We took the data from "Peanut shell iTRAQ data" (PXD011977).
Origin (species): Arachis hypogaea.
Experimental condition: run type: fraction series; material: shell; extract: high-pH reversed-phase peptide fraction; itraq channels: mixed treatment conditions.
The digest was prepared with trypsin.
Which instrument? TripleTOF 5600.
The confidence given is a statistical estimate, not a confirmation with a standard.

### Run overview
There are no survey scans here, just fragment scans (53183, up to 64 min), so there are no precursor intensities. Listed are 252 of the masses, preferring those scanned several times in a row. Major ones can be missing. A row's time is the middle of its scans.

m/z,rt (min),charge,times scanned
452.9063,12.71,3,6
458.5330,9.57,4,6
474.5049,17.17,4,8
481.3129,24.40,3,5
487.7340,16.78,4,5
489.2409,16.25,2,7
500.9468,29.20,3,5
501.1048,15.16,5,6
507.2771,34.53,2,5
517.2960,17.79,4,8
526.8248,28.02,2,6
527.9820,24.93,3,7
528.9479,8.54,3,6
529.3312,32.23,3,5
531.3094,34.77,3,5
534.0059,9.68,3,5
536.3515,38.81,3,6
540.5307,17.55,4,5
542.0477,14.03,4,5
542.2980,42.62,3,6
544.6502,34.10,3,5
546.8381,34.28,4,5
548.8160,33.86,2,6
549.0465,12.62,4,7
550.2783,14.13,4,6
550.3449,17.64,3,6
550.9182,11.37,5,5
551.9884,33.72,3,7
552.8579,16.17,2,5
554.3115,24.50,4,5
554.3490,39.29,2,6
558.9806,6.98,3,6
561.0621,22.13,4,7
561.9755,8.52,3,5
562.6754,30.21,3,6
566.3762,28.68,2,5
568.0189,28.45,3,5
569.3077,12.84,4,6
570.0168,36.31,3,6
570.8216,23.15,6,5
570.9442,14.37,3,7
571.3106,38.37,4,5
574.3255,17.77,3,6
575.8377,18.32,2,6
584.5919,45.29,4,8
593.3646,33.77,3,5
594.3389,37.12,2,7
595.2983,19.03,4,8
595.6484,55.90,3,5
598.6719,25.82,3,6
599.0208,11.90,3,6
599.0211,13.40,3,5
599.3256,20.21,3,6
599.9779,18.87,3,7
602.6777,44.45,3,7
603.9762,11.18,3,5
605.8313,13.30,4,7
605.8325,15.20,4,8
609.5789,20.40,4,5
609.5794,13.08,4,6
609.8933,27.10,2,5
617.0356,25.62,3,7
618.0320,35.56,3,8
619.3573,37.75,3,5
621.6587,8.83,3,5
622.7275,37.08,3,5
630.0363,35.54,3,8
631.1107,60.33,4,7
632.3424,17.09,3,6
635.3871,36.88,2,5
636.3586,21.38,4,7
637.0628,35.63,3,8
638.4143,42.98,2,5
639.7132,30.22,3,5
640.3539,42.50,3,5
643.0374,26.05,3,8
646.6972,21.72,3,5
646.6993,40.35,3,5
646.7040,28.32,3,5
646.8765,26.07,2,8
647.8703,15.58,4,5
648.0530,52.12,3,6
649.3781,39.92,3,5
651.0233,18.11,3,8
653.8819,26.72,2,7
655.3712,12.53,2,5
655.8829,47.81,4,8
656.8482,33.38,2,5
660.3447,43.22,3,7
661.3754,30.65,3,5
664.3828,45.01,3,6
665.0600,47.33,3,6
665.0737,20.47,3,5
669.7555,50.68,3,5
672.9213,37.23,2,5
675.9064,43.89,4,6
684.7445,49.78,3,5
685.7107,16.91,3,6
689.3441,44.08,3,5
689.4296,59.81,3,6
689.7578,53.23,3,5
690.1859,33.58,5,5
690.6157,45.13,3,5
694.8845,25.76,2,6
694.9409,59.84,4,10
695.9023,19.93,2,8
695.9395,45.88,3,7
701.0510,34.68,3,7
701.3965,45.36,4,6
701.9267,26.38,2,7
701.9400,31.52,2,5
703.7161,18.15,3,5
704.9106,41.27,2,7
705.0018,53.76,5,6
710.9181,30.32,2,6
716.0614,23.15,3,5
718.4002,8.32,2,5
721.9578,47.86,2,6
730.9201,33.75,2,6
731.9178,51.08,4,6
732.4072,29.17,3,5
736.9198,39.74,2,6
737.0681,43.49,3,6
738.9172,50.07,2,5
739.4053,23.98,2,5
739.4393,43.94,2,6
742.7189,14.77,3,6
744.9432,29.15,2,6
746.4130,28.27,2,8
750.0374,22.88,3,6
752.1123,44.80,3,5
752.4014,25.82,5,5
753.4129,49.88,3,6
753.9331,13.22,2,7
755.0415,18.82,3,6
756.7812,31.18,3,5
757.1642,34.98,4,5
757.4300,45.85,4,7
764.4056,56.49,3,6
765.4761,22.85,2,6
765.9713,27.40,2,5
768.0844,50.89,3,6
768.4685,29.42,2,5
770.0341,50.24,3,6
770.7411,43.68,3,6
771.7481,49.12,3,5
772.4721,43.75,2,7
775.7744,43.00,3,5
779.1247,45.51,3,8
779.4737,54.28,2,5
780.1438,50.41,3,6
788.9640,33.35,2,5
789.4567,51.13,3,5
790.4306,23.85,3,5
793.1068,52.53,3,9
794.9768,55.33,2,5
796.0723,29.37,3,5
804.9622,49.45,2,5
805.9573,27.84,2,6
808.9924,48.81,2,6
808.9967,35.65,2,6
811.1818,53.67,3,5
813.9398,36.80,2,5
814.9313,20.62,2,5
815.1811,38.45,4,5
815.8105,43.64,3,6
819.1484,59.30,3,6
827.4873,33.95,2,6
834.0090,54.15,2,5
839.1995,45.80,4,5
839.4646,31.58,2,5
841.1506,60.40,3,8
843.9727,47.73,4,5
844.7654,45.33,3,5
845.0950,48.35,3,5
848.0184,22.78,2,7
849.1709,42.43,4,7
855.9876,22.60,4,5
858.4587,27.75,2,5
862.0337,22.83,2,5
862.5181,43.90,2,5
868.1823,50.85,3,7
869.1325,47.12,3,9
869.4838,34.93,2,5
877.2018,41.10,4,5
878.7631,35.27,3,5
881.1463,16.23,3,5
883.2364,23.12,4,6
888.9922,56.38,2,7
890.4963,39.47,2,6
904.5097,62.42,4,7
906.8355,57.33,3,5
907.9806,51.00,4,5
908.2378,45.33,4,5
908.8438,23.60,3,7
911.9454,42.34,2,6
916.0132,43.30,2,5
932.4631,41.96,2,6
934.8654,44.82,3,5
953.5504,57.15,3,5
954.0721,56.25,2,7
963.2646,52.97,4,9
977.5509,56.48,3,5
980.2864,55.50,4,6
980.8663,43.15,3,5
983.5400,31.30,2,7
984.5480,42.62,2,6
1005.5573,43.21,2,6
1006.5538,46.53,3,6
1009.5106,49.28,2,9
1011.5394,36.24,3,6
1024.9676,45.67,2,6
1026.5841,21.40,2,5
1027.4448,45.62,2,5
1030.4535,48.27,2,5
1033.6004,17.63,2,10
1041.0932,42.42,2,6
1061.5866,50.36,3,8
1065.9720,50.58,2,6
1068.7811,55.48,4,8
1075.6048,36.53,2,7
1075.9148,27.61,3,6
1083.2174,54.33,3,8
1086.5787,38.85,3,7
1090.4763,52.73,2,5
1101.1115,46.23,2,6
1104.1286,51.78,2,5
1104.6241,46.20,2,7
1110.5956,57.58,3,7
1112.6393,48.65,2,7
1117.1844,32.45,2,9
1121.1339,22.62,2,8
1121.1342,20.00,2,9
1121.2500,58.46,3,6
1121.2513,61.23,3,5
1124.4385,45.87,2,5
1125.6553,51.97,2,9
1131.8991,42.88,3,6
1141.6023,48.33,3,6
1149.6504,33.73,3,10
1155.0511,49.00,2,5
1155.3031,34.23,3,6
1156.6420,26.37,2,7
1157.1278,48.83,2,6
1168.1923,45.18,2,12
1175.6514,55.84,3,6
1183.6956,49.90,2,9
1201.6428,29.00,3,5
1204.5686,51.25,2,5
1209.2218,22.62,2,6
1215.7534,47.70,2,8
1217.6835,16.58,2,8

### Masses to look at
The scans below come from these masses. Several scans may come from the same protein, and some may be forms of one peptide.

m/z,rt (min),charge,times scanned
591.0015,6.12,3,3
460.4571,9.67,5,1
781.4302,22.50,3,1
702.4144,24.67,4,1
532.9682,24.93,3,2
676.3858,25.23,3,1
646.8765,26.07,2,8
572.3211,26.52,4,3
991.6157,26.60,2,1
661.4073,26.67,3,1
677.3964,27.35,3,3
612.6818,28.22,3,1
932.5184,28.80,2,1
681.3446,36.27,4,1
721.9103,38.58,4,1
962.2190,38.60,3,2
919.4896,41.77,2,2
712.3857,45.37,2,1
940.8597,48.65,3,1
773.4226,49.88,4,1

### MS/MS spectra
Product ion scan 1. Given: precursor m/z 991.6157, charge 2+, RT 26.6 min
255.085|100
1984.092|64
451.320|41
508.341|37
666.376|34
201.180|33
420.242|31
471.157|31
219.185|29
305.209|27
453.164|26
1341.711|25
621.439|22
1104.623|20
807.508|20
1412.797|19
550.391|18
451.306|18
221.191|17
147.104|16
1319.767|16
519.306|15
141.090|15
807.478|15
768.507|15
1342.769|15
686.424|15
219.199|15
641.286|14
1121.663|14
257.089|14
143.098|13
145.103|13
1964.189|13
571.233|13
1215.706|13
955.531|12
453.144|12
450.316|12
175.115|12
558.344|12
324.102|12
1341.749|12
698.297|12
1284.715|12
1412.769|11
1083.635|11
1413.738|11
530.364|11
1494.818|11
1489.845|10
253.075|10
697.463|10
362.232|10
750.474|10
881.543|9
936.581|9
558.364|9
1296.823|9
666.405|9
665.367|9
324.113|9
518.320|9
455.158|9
Interpreted peaks: 451.320 (y1 +K[iTRAQ8plex]); 550.391 (y2 +V); 697.463 (y3 +F); 768.507 (y4 +A); 362.232 (b1 +[iTRAQ8plex]-G); 558.364 (b3 +PV); 686.424 (b4 +Q); 1083.635 (b9-H2O); 530.364 (a3)
ID: [iTRAQ8plex]-GPVQGGTTVIAFVK[iTRAQ8plex] (probable)

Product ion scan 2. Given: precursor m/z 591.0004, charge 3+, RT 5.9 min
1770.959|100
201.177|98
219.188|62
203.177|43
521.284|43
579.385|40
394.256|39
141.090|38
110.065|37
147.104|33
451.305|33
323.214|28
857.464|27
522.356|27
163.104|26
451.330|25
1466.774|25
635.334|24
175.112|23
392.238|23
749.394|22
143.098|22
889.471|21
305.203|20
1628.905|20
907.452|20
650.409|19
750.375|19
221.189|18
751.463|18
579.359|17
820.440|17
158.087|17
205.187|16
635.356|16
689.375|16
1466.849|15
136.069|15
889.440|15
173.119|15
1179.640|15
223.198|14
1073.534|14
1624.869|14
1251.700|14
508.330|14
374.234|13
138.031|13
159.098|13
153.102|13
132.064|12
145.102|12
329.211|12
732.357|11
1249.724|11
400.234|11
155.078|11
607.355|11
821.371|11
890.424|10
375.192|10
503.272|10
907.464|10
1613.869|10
Interpreted peaks: 522.356 (y2 +AK[iTRAQ8plex]); 579.385 (y3 +G); 650.409 (y4 +A); 751.463 (y5 +T); 392.238 (b1 +[iTRAQ8plex]-S); 521.284 (b2 +E); 635.334 (b3 +N); 907.452 (b6 +NAS); 503.272 (b2-H2O); 732.357 (b4-NH3); 889.440 (b6-H2O); 890.424 (b6-NH3)
ID: [iTRAQ8plex]-SENNASLTAGAK[iTRAQ8plex] (secure)

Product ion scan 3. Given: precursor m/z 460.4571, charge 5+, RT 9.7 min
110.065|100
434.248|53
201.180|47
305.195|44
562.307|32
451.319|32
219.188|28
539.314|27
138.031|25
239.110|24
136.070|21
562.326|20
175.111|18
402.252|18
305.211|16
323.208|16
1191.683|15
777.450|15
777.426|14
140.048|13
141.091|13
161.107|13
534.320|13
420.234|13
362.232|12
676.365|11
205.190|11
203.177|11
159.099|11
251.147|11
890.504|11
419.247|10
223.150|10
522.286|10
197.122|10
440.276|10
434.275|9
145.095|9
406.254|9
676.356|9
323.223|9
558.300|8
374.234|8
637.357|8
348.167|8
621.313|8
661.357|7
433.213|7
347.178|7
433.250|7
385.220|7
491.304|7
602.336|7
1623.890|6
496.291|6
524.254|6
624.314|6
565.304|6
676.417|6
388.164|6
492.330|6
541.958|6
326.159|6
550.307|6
Interpreted peaks: 402.252 (y3 +LNR); 539.314 (y4 +H); 676.365 (y5 +H); 777.426 (y6 +T); 890.504 (y7 +L); 1191.683 (y10 +STL); 1623.890 (y14); 541.958 (y14^3); 434.248 (b1 +[iTRAQ8plex]-E); 562.307 (b2 +Q); 385.220 (y3-NH3); 522.286 (y4-NH3); 406.254 (a1); 534.320 (a2); 524.254 (internal-PTHST)
ID: [iTRAQ8plex]-EQLPPTHSTLLTHHLNR (secure)

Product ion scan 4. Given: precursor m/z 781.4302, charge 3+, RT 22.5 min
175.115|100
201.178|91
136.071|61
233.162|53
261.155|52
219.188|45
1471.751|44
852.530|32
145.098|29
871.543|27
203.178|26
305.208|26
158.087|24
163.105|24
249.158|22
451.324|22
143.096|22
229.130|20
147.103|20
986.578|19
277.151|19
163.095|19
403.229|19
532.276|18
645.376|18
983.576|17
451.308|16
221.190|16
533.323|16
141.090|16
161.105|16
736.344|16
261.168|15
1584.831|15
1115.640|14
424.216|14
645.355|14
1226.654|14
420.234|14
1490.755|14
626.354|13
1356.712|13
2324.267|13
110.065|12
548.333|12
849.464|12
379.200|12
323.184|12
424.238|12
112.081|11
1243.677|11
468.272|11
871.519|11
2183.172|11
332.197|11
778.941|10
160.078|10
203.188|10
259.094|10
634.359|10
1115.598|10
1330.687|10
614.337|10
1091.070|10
Interpreted peaks: 403.229 (y3 +IDR); 532.276 (y4 +E); 645.355 (y5 +I); 323.184 (y5^2); 871.519 (y7 +LL); 1115.598 (y9 +ED); 1243.677 (y10 +Q); 1330.687 (y11 +S); 852.530 (b2 +[iTRAQ8plex]-K[iTRAQ8plex]D); 614.337 (b5^2 +C[Carbamidomethyl]SQ); 1356.712 (b6 +E); 1471.751 (b7 +D); 1584.831 (b8 +L); 849.464 (b9^2 +L); 1226.654 (y10-NH3)
ID: [iTRAQ8plex]-K[iTRAQ8plex]DC[Carbamidomethyl]SQEDLLIEIDR (secure)

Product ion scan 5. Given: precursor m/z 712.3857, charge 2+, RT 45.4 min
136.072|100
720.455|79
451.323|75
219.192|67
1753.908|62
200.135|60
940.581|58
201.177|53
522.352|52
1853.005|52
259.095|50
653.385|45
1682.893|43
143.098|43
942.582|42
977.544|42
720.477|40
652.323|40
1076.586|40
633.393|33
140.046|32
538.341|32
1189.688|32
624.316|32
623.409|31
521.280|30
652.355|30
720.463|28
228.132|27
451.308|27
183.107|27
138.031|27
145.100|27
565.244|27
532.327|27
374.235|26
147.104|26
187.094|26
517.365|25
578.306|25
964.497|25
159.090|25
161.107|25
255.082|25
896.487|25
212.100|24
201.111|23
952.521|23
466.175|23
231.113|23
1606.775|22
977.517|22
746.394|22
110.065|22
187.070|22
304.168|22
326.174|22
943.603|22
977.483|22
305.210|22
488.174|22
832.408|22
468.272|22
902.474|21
Interpreted peaks: -
ID: unidentified

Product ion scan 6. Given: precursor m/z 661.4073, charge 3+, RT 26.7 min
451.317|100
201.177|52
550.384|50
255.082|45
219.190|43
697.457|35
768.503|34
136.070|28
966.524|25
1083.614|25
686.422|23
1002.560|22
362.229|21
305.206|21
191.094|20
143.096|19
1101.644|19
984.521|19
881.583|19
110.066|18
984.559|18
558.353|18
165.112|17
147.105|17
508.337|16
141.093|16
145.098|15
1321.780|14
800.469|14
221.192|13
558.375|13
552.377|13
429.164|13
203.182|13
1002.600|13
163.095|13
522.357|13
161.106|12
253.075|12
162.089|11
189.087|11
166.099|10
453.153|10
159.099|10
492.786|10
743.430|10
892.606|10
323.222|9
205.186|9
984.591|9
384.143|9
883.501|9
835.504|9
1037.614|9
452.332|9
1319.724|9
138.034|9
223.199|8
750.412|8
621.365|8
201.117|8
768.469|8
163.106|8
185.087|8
Same neutral mass as scan 1, in a different charge state and at about the same time. Recurring here: scan 1's b1, b3, b4, y1, y2, y3 and y4.
Interpreted peaks: 451.317 (y1 +K[iTRAQ8plex]); 550.384 (y2 +V); 697.457 (y3 +F); 768.503 (y4 +A); 881.583 (y5 +I); 362.229 (b1 +[iTRAQ8plex]-G); 558.353 (b3 +PV); 686.422 (b4 +Q); 743.430 (b5 +G); 800.469 (b6 +G); 1002.560 (b8 +TT); 883.501 (b7-H2O); 984.559 (b8-H2O); 1083.614 (b9-H2O)
ID: [iTRAQ8plex]-GPVQGGTTVIAFVK[iTRAQ8plex] (secure)

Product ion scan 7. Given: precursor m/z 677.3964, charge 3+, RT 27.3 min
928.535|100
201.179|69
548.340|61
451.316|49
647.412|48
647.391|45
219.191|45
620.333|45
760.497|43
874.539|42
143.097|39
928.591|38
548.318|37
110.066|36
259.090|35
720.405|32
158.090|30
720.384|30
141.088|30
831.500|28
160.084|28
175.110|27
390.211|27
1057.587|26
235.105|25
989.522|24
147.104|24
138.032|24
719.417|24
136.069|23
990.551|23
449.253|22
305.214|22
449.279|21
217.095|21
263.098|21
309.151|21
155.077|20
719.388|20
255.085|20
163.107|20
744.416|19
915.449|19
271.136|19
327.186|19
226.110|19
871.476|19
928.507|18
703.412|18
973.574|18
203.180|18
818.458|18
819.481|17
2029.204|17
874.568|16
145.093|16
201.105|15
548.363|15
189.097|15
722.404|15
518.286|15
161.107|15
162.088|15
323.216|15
Interpreted peaks: 390.211 (y4); 703.412 (y7 +TVL); 928.535 (y10 +PGA); 1057.587 (y11 +E); 449.279 (b2 +[iTRAQ8plex]-SG); 548.340 (b3 +V); 647.412 (b4 +V); 760.497 (b5 +L); 874.539 (b6 +N); 158.090 (y1-NH3); 305.214 (cleaved tag)
ID: [iTRAQ8plex]-SGVVLNVEPGATVLGGTR (probable)

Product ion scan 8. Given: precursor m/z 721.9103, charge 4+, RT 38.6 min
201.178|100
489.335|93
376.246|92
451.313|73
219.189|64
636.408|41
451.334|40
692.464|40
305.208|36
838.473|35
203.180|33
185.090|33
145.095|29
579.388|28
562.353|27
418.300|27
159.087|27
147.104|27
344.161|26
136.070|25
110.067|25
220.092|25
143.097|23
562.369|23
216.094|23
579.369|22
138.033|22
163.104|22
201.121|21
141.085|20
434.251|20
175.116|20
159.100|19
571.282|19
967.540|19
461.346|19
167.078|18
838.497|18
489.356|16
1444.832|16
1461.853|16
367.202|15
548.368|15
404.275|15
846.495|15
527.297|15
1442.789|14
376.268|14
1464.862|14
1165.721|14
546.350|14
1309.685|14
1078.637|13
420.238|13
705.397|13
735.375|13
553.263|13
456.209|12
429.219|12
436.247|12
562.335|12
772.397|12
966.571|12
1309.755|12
Interpreted peaks: 451.313 (y1 +K[iTRAQ8plex]); 579.369 (y2 +Q); 692.464 (y3 +L); 1078.637 (y7); 376.246 (b1 +[iTRAQ8plex]-A); 489.335 (b2 +L); 636.408 (b3 +F); 838.473 (b5 +SD); 1309.685 (b9); 562.353 (y2-NH3); 1444.832 (y11-H2O); 461.346 (a2)
ID: [iTRAQ8plex]-ALFSDQSQQLPSISGESLLQK[iTRAQ8plex] (probable)

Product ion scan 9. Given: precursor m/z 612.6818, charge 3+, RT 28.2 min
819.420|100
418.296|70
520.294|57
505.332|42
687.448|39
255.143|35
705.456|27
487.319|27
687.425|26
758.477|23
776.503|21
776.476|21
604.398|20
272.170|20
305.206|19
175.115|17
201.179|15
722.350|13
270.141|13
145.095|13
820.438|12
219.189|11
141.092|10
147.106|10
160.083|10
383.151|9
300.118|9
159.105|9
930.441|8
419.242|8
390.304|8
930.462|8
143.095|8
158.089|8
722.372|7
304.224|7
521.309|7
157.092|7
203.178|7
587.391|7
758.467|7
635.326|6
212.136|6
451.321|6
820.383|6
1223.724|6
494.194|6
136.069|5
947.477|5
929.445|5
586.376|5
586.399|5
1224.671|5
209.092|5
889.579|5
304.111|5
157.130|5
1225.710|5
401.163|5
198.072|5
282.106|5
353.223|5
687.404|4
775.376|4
Interpreted peaks: 272.170 (y2 +PR); 419.242 (y3 +F); 520.294 (y4 +T); 635.326 (y5 +D); 722.350 (y6 +S); 819.420 (y7 +P); 947.477 (y8 +Q); 418.296 (b1 +[iTRAQ8plex]-I); 505.332 (b2 +S); 604.398 (b3 +V); 705.456 (b4 +T); 776.476 (b5 +A); 889.579 (b6 +L); 255.143 (y2-NH3); 929.445 (y8-H2O); 930.441 (y8-NH3); 487.319 (b2-H2O); 586.376 (b3-H2O); 687.425 (b4-H2O); 758.467 (b5-H2O); 390.304 (a1); 300.118 (internal-PSD)
ID: [iTRAQ8plex]-ISVTALQPSDTFPR (secure)

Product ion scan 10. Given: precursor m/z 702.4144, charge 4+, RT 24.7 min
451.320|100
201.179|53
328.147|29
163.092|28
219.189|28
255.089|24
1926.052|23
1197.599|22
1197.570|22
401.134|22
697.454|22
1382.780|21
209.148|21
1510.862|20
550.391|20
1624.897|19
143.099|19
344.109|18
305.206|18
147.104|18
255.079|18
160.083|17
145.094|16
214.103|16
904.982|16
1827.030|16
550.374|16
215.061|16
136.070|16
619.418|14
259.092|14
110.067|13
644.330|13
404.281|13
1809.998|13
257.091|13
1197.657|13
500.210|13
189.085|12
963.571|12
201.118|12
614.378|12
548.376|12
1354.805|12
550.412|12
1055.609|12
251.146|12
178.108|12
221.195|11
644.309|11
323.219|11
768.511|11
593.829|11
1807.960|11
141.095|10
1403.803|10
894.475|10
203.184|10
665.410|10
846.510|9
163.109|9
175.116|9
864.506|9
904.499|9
Against scan 1, this peptide measures about 824.41 Da heavier. Shared peaks include that scan's y1, y2, y3 and y4. Shifted by that mass: scan 1's b3 to 1382.780 (b11 here), b4 to 1510.862 (b12 here).
Interpreted peaks: 451.320 (y1 +K[iTRAQ8plex]); 550.391 (y2 +V); 697.454 (y3 +F); 768.511 (y4 +A); 593.829 (b9^2); 1382.780 (b11 +PV); 1510.862 (b12 +Q); 1624.897 (b14 +GG); 1926.052 (b17 +TTV); 1055.609 (b19^2 +IA); 904.982 (b16-H2O^2)
ID: [iTRAQ8plex]-GGNITREPGPVQGGTTVIAFVK[iTRAQ8plex] (probable)

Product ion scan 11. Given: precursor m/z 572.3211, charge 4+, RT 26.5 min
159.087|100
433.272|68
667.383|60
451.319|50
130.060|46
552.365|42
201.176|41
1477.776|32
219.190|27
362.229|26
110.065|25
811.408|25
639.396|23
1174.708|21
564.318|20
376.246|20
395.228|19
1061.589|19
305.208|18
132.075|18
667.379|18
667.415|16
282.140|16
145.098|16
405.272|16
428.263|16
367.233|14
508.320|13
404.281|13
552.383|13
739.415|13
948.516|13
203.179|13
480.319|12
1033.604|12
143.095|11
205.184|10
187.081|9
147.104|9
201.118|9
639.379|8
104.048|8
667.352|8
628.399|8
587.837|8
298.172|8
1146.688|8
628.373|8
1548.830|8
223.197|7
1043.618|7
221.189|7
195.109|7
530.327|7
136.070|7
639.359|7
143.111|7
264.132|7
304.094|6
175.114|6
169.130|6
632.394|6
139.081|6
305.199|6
Interpreted peaks: 451.319 (y1 +K[iTRAQ8plex]); 552.365 (y2 +T); 362.229 (b1 +[iTRAQ8plex]-G); 433.272 (b2 +A); 530.327 (b3 +P); 667.383 (b4 +H); 948.516 (b7 +PPS); 1061.589 (b8 +L); 1174.708 (b9 +L); 587.837 (b9^2); 1477.776 (b12 +MGD); 1548.830 (b13 +A); 405.272 (a2); 1033.604 (a8); 1146.688 (a9); 304.094 (internal-MGD); 395.228 (internal-PPSL)
ID: [iTRAQ8plex]-GAPHPPSLLMGDAWTK[iTRAQ8plex] (secure)

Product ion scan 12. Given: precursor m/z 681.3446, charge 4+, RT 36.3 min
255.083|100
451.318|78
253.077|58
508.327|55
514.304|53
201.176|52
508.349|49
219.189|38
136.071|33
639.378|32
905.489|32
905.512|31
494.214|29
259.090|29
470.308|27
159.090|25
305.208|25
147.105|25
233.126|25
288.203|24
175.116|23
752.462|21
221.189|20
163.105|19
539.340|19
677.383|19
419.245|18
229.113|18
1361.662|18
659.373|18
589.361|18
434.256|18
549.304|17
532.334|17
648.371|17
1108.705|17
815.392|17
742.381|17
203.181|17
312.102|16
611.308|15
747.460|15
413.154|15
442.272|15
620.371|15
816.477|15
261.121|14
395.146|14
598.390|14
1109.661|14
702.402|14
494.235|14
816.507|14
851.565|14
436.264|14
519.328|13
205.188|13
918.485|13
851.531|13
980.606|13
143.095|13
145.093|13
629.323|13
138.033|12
Interpreted peaks: 175.116 (y1 +R); 288.203 (y2 +L); 514.304 (y4 +PE); 629.323 (y5 +D); 815.392 (y7 +GE); 677.383 (b4); 905.489 (b6 +VE); 611.308 (y5-H2O); 659.373 (b4-H2O)
ID: [iTRAQ8plex]-VDGTVEIPYISDENAGEDPELR (probable)

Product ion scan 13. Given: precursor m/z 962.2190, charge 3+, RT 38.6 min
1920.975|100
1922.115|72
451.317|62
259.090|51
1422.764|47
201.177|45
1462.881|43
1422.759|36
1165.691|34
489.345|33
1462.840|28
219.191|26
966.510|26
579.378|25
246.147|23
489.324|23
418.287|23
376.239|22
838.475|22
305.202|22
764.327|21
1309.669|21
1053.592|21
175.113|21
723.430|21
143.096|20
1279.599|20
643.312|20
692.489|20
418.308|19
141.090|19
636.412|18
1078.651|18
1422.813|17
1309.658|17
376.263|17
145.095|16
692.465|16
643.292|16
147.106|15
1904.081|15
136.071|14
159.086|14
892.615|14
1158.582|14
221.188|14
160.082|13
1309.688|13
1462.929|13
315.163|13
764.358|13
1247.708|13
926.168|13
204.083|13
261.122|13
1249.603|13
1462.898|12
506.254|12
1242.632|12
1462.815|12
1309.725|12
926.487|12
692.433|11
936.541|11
The same neutral mass as scan 8, at another charge and at about the same time. The peaks in common include scan 8's b2, b3, b5, b9, y1, y2, y3 and y7.
Interpreted peaks: 451.317 (y1 +K[iTRAQ8plex]); 579.378 (y2 +Q); 692.465 (y3 +L); 1078.651 (y7); 1165.691 (y8 +S); 1462.840 (y11 +PSI); 489.324 (b2 +[iTRAQ8plex]-AL); 636.412 (b3 +F); 723.430 (b4 +S); 838.475 (b5 +D); 966.510 (b6 +Q); 1309.669 (b9 +SQQ); 1422.759 (b10 +L)
ID: [iTRAQ8plex]-ALFSDQSQQLPSISGESLLQK[iTRAQ8plex] (secure)

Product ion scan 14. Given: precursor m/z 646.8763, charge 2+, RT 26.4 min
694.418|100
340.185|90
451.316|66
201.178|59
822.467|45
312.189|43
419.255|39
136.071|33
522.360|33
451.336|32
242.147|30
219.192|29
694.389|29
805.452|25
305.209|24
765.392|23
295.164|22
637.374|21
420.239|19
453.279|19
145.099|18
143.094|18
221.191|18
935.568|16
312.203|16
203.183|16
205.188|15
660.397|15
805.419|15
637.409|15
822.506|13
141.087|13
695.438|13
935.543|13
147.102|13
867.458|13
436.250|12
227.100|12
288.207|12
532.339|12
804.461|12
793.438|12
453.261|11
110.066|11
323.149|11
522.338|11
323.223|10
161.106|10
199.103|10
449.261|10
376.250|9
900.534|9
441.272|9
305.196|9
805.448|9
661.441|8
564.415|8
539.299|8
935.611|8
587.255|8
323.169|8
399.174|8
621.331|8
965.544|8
Interpreted peaks: -
ID: no confident match

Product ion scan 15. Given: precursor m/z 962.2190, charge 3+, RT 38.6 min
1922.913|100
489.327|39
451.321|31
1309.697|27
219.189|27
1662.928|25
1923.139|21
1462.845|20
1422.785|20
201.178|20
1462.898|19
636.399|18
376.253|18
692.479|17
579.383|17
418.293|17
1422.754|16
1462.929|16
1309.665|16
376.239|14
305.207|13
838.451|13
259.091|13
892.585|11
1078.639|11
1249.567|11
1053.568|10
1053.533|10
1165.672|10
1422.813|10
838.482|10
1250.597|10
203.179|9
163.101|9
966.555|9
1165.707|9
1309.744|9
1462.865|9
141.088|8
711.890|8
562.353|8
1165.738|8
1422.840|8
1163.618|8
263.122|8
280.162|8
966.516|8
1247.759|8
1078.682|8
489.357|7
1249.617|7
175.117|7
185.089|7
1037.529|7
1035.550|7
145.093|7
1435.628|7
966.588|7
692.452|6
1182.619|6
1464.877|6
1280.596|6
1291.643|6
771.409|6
Same precursor as scan 13 and at about the same time. Shared peaks include that scan's b9, b10, y1, y2, y3, y7, y8 and y11.
Interpreted peaks: 451.321 (y1 +K[iTRAQ8plex]); 579.383 (y2 +Q); 692.452 (y3 +L); 892.585 (y5 +SL); 1078.639 (y7 +GE); 1165.672 (y8 +S); 1462.845 (y11 +PSI); 376.253 (b1 +[iTRAQ8plex]-A); 489.327 (b2 +L); 636.399 (b3 +F); 838.451 (b5 +SD); 966.516 (b6 +Q); 1053.568 (b7 +S); 1309.665 (b9 +QQ); 1422.754 (b10 +L); 562.353 (y2-NH3); 1035.550 (b7-H2O); 1163.618 (b8-H2O); 1291.643 (b9-H2O)
ID: [iTRAQ8plex]-ALFSDQSQQLPSISGESLLQK[iTRAQ8plex] (secure)

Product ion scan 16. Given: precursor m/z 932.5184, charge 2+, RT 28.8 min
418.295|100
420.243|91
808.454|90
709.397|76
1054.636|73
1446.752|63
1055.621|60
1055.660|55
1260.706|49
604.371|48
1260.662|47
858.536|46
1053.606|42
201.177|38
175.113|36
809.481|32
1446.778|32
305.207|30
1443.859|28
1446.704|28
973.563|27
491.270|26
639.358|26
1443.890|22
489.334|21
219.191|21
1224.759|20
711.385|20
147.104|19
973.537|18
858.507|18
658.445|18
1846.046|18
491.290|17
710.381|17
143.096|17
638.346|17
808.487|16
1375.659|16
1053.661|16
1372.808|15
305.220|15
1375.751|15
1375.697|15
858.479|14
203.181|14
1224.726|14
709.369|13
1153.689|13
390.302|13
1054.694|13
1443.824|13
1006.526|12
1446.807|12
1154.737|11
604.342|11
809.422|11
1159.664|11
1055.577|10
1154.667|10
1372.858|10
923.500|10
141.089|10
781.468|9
Interpreted peaks: 858.507 (y8); 973.537 (y9 +D); 1260.662 (y12 +TAD); 1375.659 (y13 +D); 1446.704 (y14 +A); 418.295 (b1 +[iTRAQ8plex]-I); 489.334 (b2 +A); 604.371 (b3 +D); 390.302 (a1); 923.500 (precursor-H2O^2)
ID: [iTRAQ8plex]-IADTADDAETLGVIR (probable)

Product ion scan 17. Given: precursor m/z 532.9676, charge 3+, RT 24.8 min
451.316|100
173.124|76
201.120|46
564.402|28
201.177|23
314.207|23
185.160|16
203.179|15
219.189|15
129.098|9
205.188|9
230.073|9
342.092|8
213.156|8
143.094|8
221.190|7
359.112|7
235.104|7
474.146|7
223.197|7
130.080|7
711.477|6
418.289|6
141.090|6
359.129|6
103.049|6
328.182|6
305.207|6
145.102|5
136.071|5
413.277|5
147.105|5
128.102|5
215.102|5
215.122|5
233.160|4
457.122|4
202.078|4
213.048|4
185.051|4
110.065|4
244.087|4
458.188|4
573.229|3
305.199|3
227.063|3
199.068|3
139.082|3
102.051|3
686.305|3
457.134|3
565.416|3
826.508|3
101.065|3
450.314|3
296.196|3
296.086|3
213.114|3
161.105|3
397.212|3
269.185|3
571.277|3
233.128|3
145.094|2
Interpreted peaks: 451.316 (y1 +K[iTRAQ8plex]); 564.402 (y2 +L); 711.477 (y3 +F); 826.508 (y4 +D); 201.120 (b2 +TV); 314.207 (b3 +L); 413.277 (b4 +V); 296.196 (b3-H2O); 458.188 (internal-VDNE); 474.146 (internal-DNED)
ID: TVLVDNEDFLK[iTRAQ8plex] (secure)

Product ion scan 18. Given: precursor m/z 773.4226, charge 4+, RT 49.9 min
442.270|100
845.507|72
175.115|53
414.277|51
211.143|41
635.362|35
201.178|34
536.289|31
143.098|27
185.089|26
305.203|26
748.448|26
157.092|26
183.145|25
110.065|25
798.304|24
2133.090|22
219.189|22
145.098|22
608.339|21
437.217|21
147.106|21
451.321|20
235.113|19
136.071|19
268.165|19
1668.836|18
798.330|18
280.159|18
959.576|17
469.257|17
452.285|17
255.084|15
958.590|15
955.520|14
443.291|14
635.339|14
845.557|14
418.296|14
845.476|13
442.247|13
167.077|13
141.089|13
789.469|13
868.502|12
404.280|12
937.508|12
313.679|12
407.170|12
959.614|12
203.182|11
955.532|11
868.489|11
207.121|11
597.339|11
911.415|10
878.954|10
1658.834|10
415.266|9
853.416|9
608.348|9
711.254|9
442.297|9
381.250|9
Interpreted peaks: 175.115 (y1 +R); 437.217 (y3 +FD); 536.289 (y4 +V); 635.362 (y5 +V); 748.448 (y6 +L); 845.476 (y7 +P); 958.590 (y8 +L); 1658.834 (y14); 442.270 (b1 +[iTRAQ8plex]-H); 313.679 (b3^2 +PS); 868.489 (b5 +IE); 955.520 (b6 +S); 2133.090 (b17); 608.348 (b3-H2O); 937.508 (b6-H2O); 469.257 (b6-H2O^2); 414.277 (a1); 268.165 (internal-PLG); 381.250 (internal-PLGL); 407.170 (internal-PHGD)
ID: [iTRAQ8plex]-HPSIESPLGLPHGDEFDLPLVVFDR (secure)

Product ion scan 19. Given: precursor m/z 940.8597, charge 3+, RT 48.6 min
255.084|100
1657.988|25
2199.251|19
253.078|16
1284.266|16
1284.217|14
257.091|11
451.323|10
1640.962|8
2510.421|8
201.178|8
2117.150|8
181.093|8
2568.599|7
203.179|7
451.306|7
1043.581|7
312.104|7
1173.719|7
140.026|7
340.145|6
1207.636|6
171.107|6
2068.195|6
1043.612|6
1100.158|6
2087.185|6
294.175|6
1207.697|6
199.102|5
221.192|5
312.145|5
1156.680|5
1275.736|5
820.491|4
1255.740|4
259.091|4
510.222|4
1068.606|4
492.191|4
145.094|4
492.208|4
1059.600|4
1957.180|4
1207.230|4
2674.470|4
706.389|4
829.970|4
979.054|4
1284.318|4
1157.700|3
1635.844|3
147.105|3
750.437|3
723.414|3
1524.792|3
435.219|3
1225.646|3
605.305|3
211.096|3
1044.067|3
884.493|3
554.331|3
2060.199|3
Interpreted peaks: -
ID: no confident match

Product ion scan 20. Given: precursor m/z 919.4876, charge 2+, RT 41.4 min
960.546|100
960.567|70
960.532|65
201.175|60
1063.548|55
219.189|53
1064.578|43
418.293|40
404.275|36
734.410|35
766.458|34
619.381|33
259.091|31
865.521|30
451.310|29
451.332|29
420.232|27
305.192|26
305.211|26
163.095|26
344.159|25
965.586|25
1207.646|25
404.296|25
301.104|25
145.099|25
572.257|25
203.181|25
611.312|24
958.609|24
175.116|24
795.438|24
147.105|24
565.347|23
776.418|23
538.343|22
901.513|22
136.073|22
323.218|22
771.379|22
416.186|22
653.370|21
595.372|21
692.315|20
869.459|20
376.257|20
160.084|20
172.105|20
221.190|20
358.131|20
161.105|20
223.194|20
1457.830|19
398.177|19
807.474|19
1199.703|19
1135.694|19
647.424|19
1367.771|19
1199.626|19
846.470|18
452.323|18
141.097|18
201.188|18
Interpreted peaks: -
ID: not identified

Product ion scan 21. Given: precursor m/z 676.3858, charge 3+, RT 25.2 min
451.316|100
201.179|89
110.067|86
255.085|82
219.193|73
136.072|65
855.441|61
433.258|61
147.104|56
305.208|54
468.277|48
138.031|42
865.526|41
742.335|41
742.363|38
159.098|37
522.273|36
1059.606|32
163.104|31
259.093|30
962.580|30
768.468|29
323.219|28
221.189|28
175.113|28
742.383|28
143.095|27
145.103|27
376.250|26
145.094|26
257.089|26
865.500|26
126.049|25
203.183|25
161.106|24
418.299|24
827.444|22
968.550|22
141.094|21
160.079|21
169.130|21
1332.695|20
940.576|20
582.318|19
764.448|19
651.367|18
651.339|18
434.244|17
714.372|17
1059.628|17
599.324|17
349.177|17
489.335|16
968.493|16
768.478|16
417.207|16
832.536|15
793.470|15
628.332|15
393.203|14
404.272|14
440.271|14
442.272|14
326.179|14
Interpreted peaks: 451.316 (y1 +K[iTRAQ8plex]); 768.468 (y4 +PGY); 865.500 (y5 +P); 433.258 (y5^2); 962.580 (y6 +P); 1059.606 (y7 +P); 468.277 (b1 +[iTRAQ8plex]-Y); 582.318 (b2 +N); 742.363 (b3 +C[Carbamidomethyl]); 855.441 (b4 +L); 827.444 (a4)
ID: [iTRAQ8plex]-YNC[Carbamidomethyl]LIPPPPGYK[iTRAQ8plex] (secure)

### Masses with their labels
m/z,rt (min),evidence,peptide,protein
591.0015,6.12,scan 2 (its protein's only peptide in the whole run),[iTRAQ8plex]-SENNASLTAGAK[iTRAQ8plex],PWWP domain-containing protein (A0A445CNL5) (rests on one peptide)
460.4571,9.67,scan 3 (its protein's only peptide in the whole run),[iTRAQ8plex]-EQLPPTHSTLLTHHLNR,H15 domain-containing protein (A0A444Z0V8) (rests on one peptide)
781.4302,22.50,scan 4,[iTRAQ8plex]-K[iTRAQ8plex]DC[Carbamidomethyl]SQEDLLIEIDR,Methyltransferase (A0A445BI49)
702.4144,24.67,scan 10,[iTRAQ8plex]-GGNITREPGPVQGGTTVIAFVK[iTRAQ8plex],lactoylglutathione lyase (A0A445EL39)
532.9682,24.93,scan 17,TVLVDNEDFLK[iTRAQ8plex],lactoylglutathione lyase (A0A445EL39)
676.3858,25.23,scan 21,[iTRAQ8plex]-YNC[Carbamidomethyl]LIPPPPGYK[iTRAQ8plex],Methyltransferase (A0A445BI49)
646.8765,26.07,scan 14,not assigned,-
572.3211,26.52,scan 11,[iTRAQ8plex]-GAPHPPSLLMGDAWTK[iTRAQ8plex],Glycine cleavage system P protein (A0A444YVR3)
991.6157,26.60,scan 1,[iTRAQ8plex]-GPVQGGTTVIAFVK[iTRAQ8plex],lactoylglutathione lyase (A0A445EL39)
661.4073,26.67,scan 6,[iTRAQ8plex]-GPVQGGTTVIAFVK[iTRAQ8plex],lactoylglutathione lyase (A0A445EL39)
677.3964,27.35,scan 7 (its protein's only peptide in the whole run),[iTRAQ8plex]-SGVVLNVEPGATVLGGTR,Pectate lyase superfamily protein domain-containing protein (A0A444YHA7) (rests on one peptide)
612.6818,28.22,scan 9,[iTRAQ8plex]-ISVTALQPSDTFPR,Glycine cleavage system P protein (A0A444YVR3)
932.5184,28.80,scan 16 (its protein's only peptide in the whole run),[iTRAQ8plex]-IADTADDAETLGVIR,hydroxyacylglutathione hydrolase (A0A444Y8H8) (rests on one peptide)
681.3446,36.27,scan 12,[iTRAQ8plex]-VDGTVEIPYISDENAGEDPELR,Activator of Hsp90 ATPase AHSA1-like N-terminal domain-containing protein (A0A444YH54)
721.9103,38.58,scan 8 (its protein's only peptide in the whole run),[iTRAQ8plex]-ALFSDQSQQLPSISGESLLQK[iTRAQ8plex],Auxin transport protein BIG (A0A444WN27) (rests on one peptide)
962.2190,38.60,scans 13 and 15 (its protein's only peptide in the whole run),[iTRAQ8plex]-ALFSDQSQQLPSISGESLLQK[iTRAQ8plex],Auxin transport protein BIG (A0A444WN27) (rests on one peptide)
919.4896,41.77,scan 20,not assigned,-
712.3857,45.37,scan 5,not assigned,-
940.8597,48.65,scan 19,not assigned,-
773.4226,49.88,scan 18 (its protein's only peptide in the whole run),[iTRAQ8plex]-HPSIESPLGLPHGDEFDLPLVVFDR,Multicopper oxidase (A0A444XV81) (rests on one peptide)

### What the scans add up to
- Scans 1, 6, 10 and 17: 3 peptides of lactoylglutathione lyase (Ahy_A01g000788, A0A445EL39). These scans cover residues 105-126 and 267-277 of its 280 residues.
- Scans 4 and 21: 2 peptides of Methyltransferase (Ahy_A09g043400, A0A445BI49). These scans cover residues 136-147 and 544-557 of its 624 residues.
- Scans 9 and 11: 2 peptides of Glycine cleavage system P protein (Ahy_B06g085827, A0A444YVR3). These scans cover residues 71-84 and 972-987 of its 1041 residues.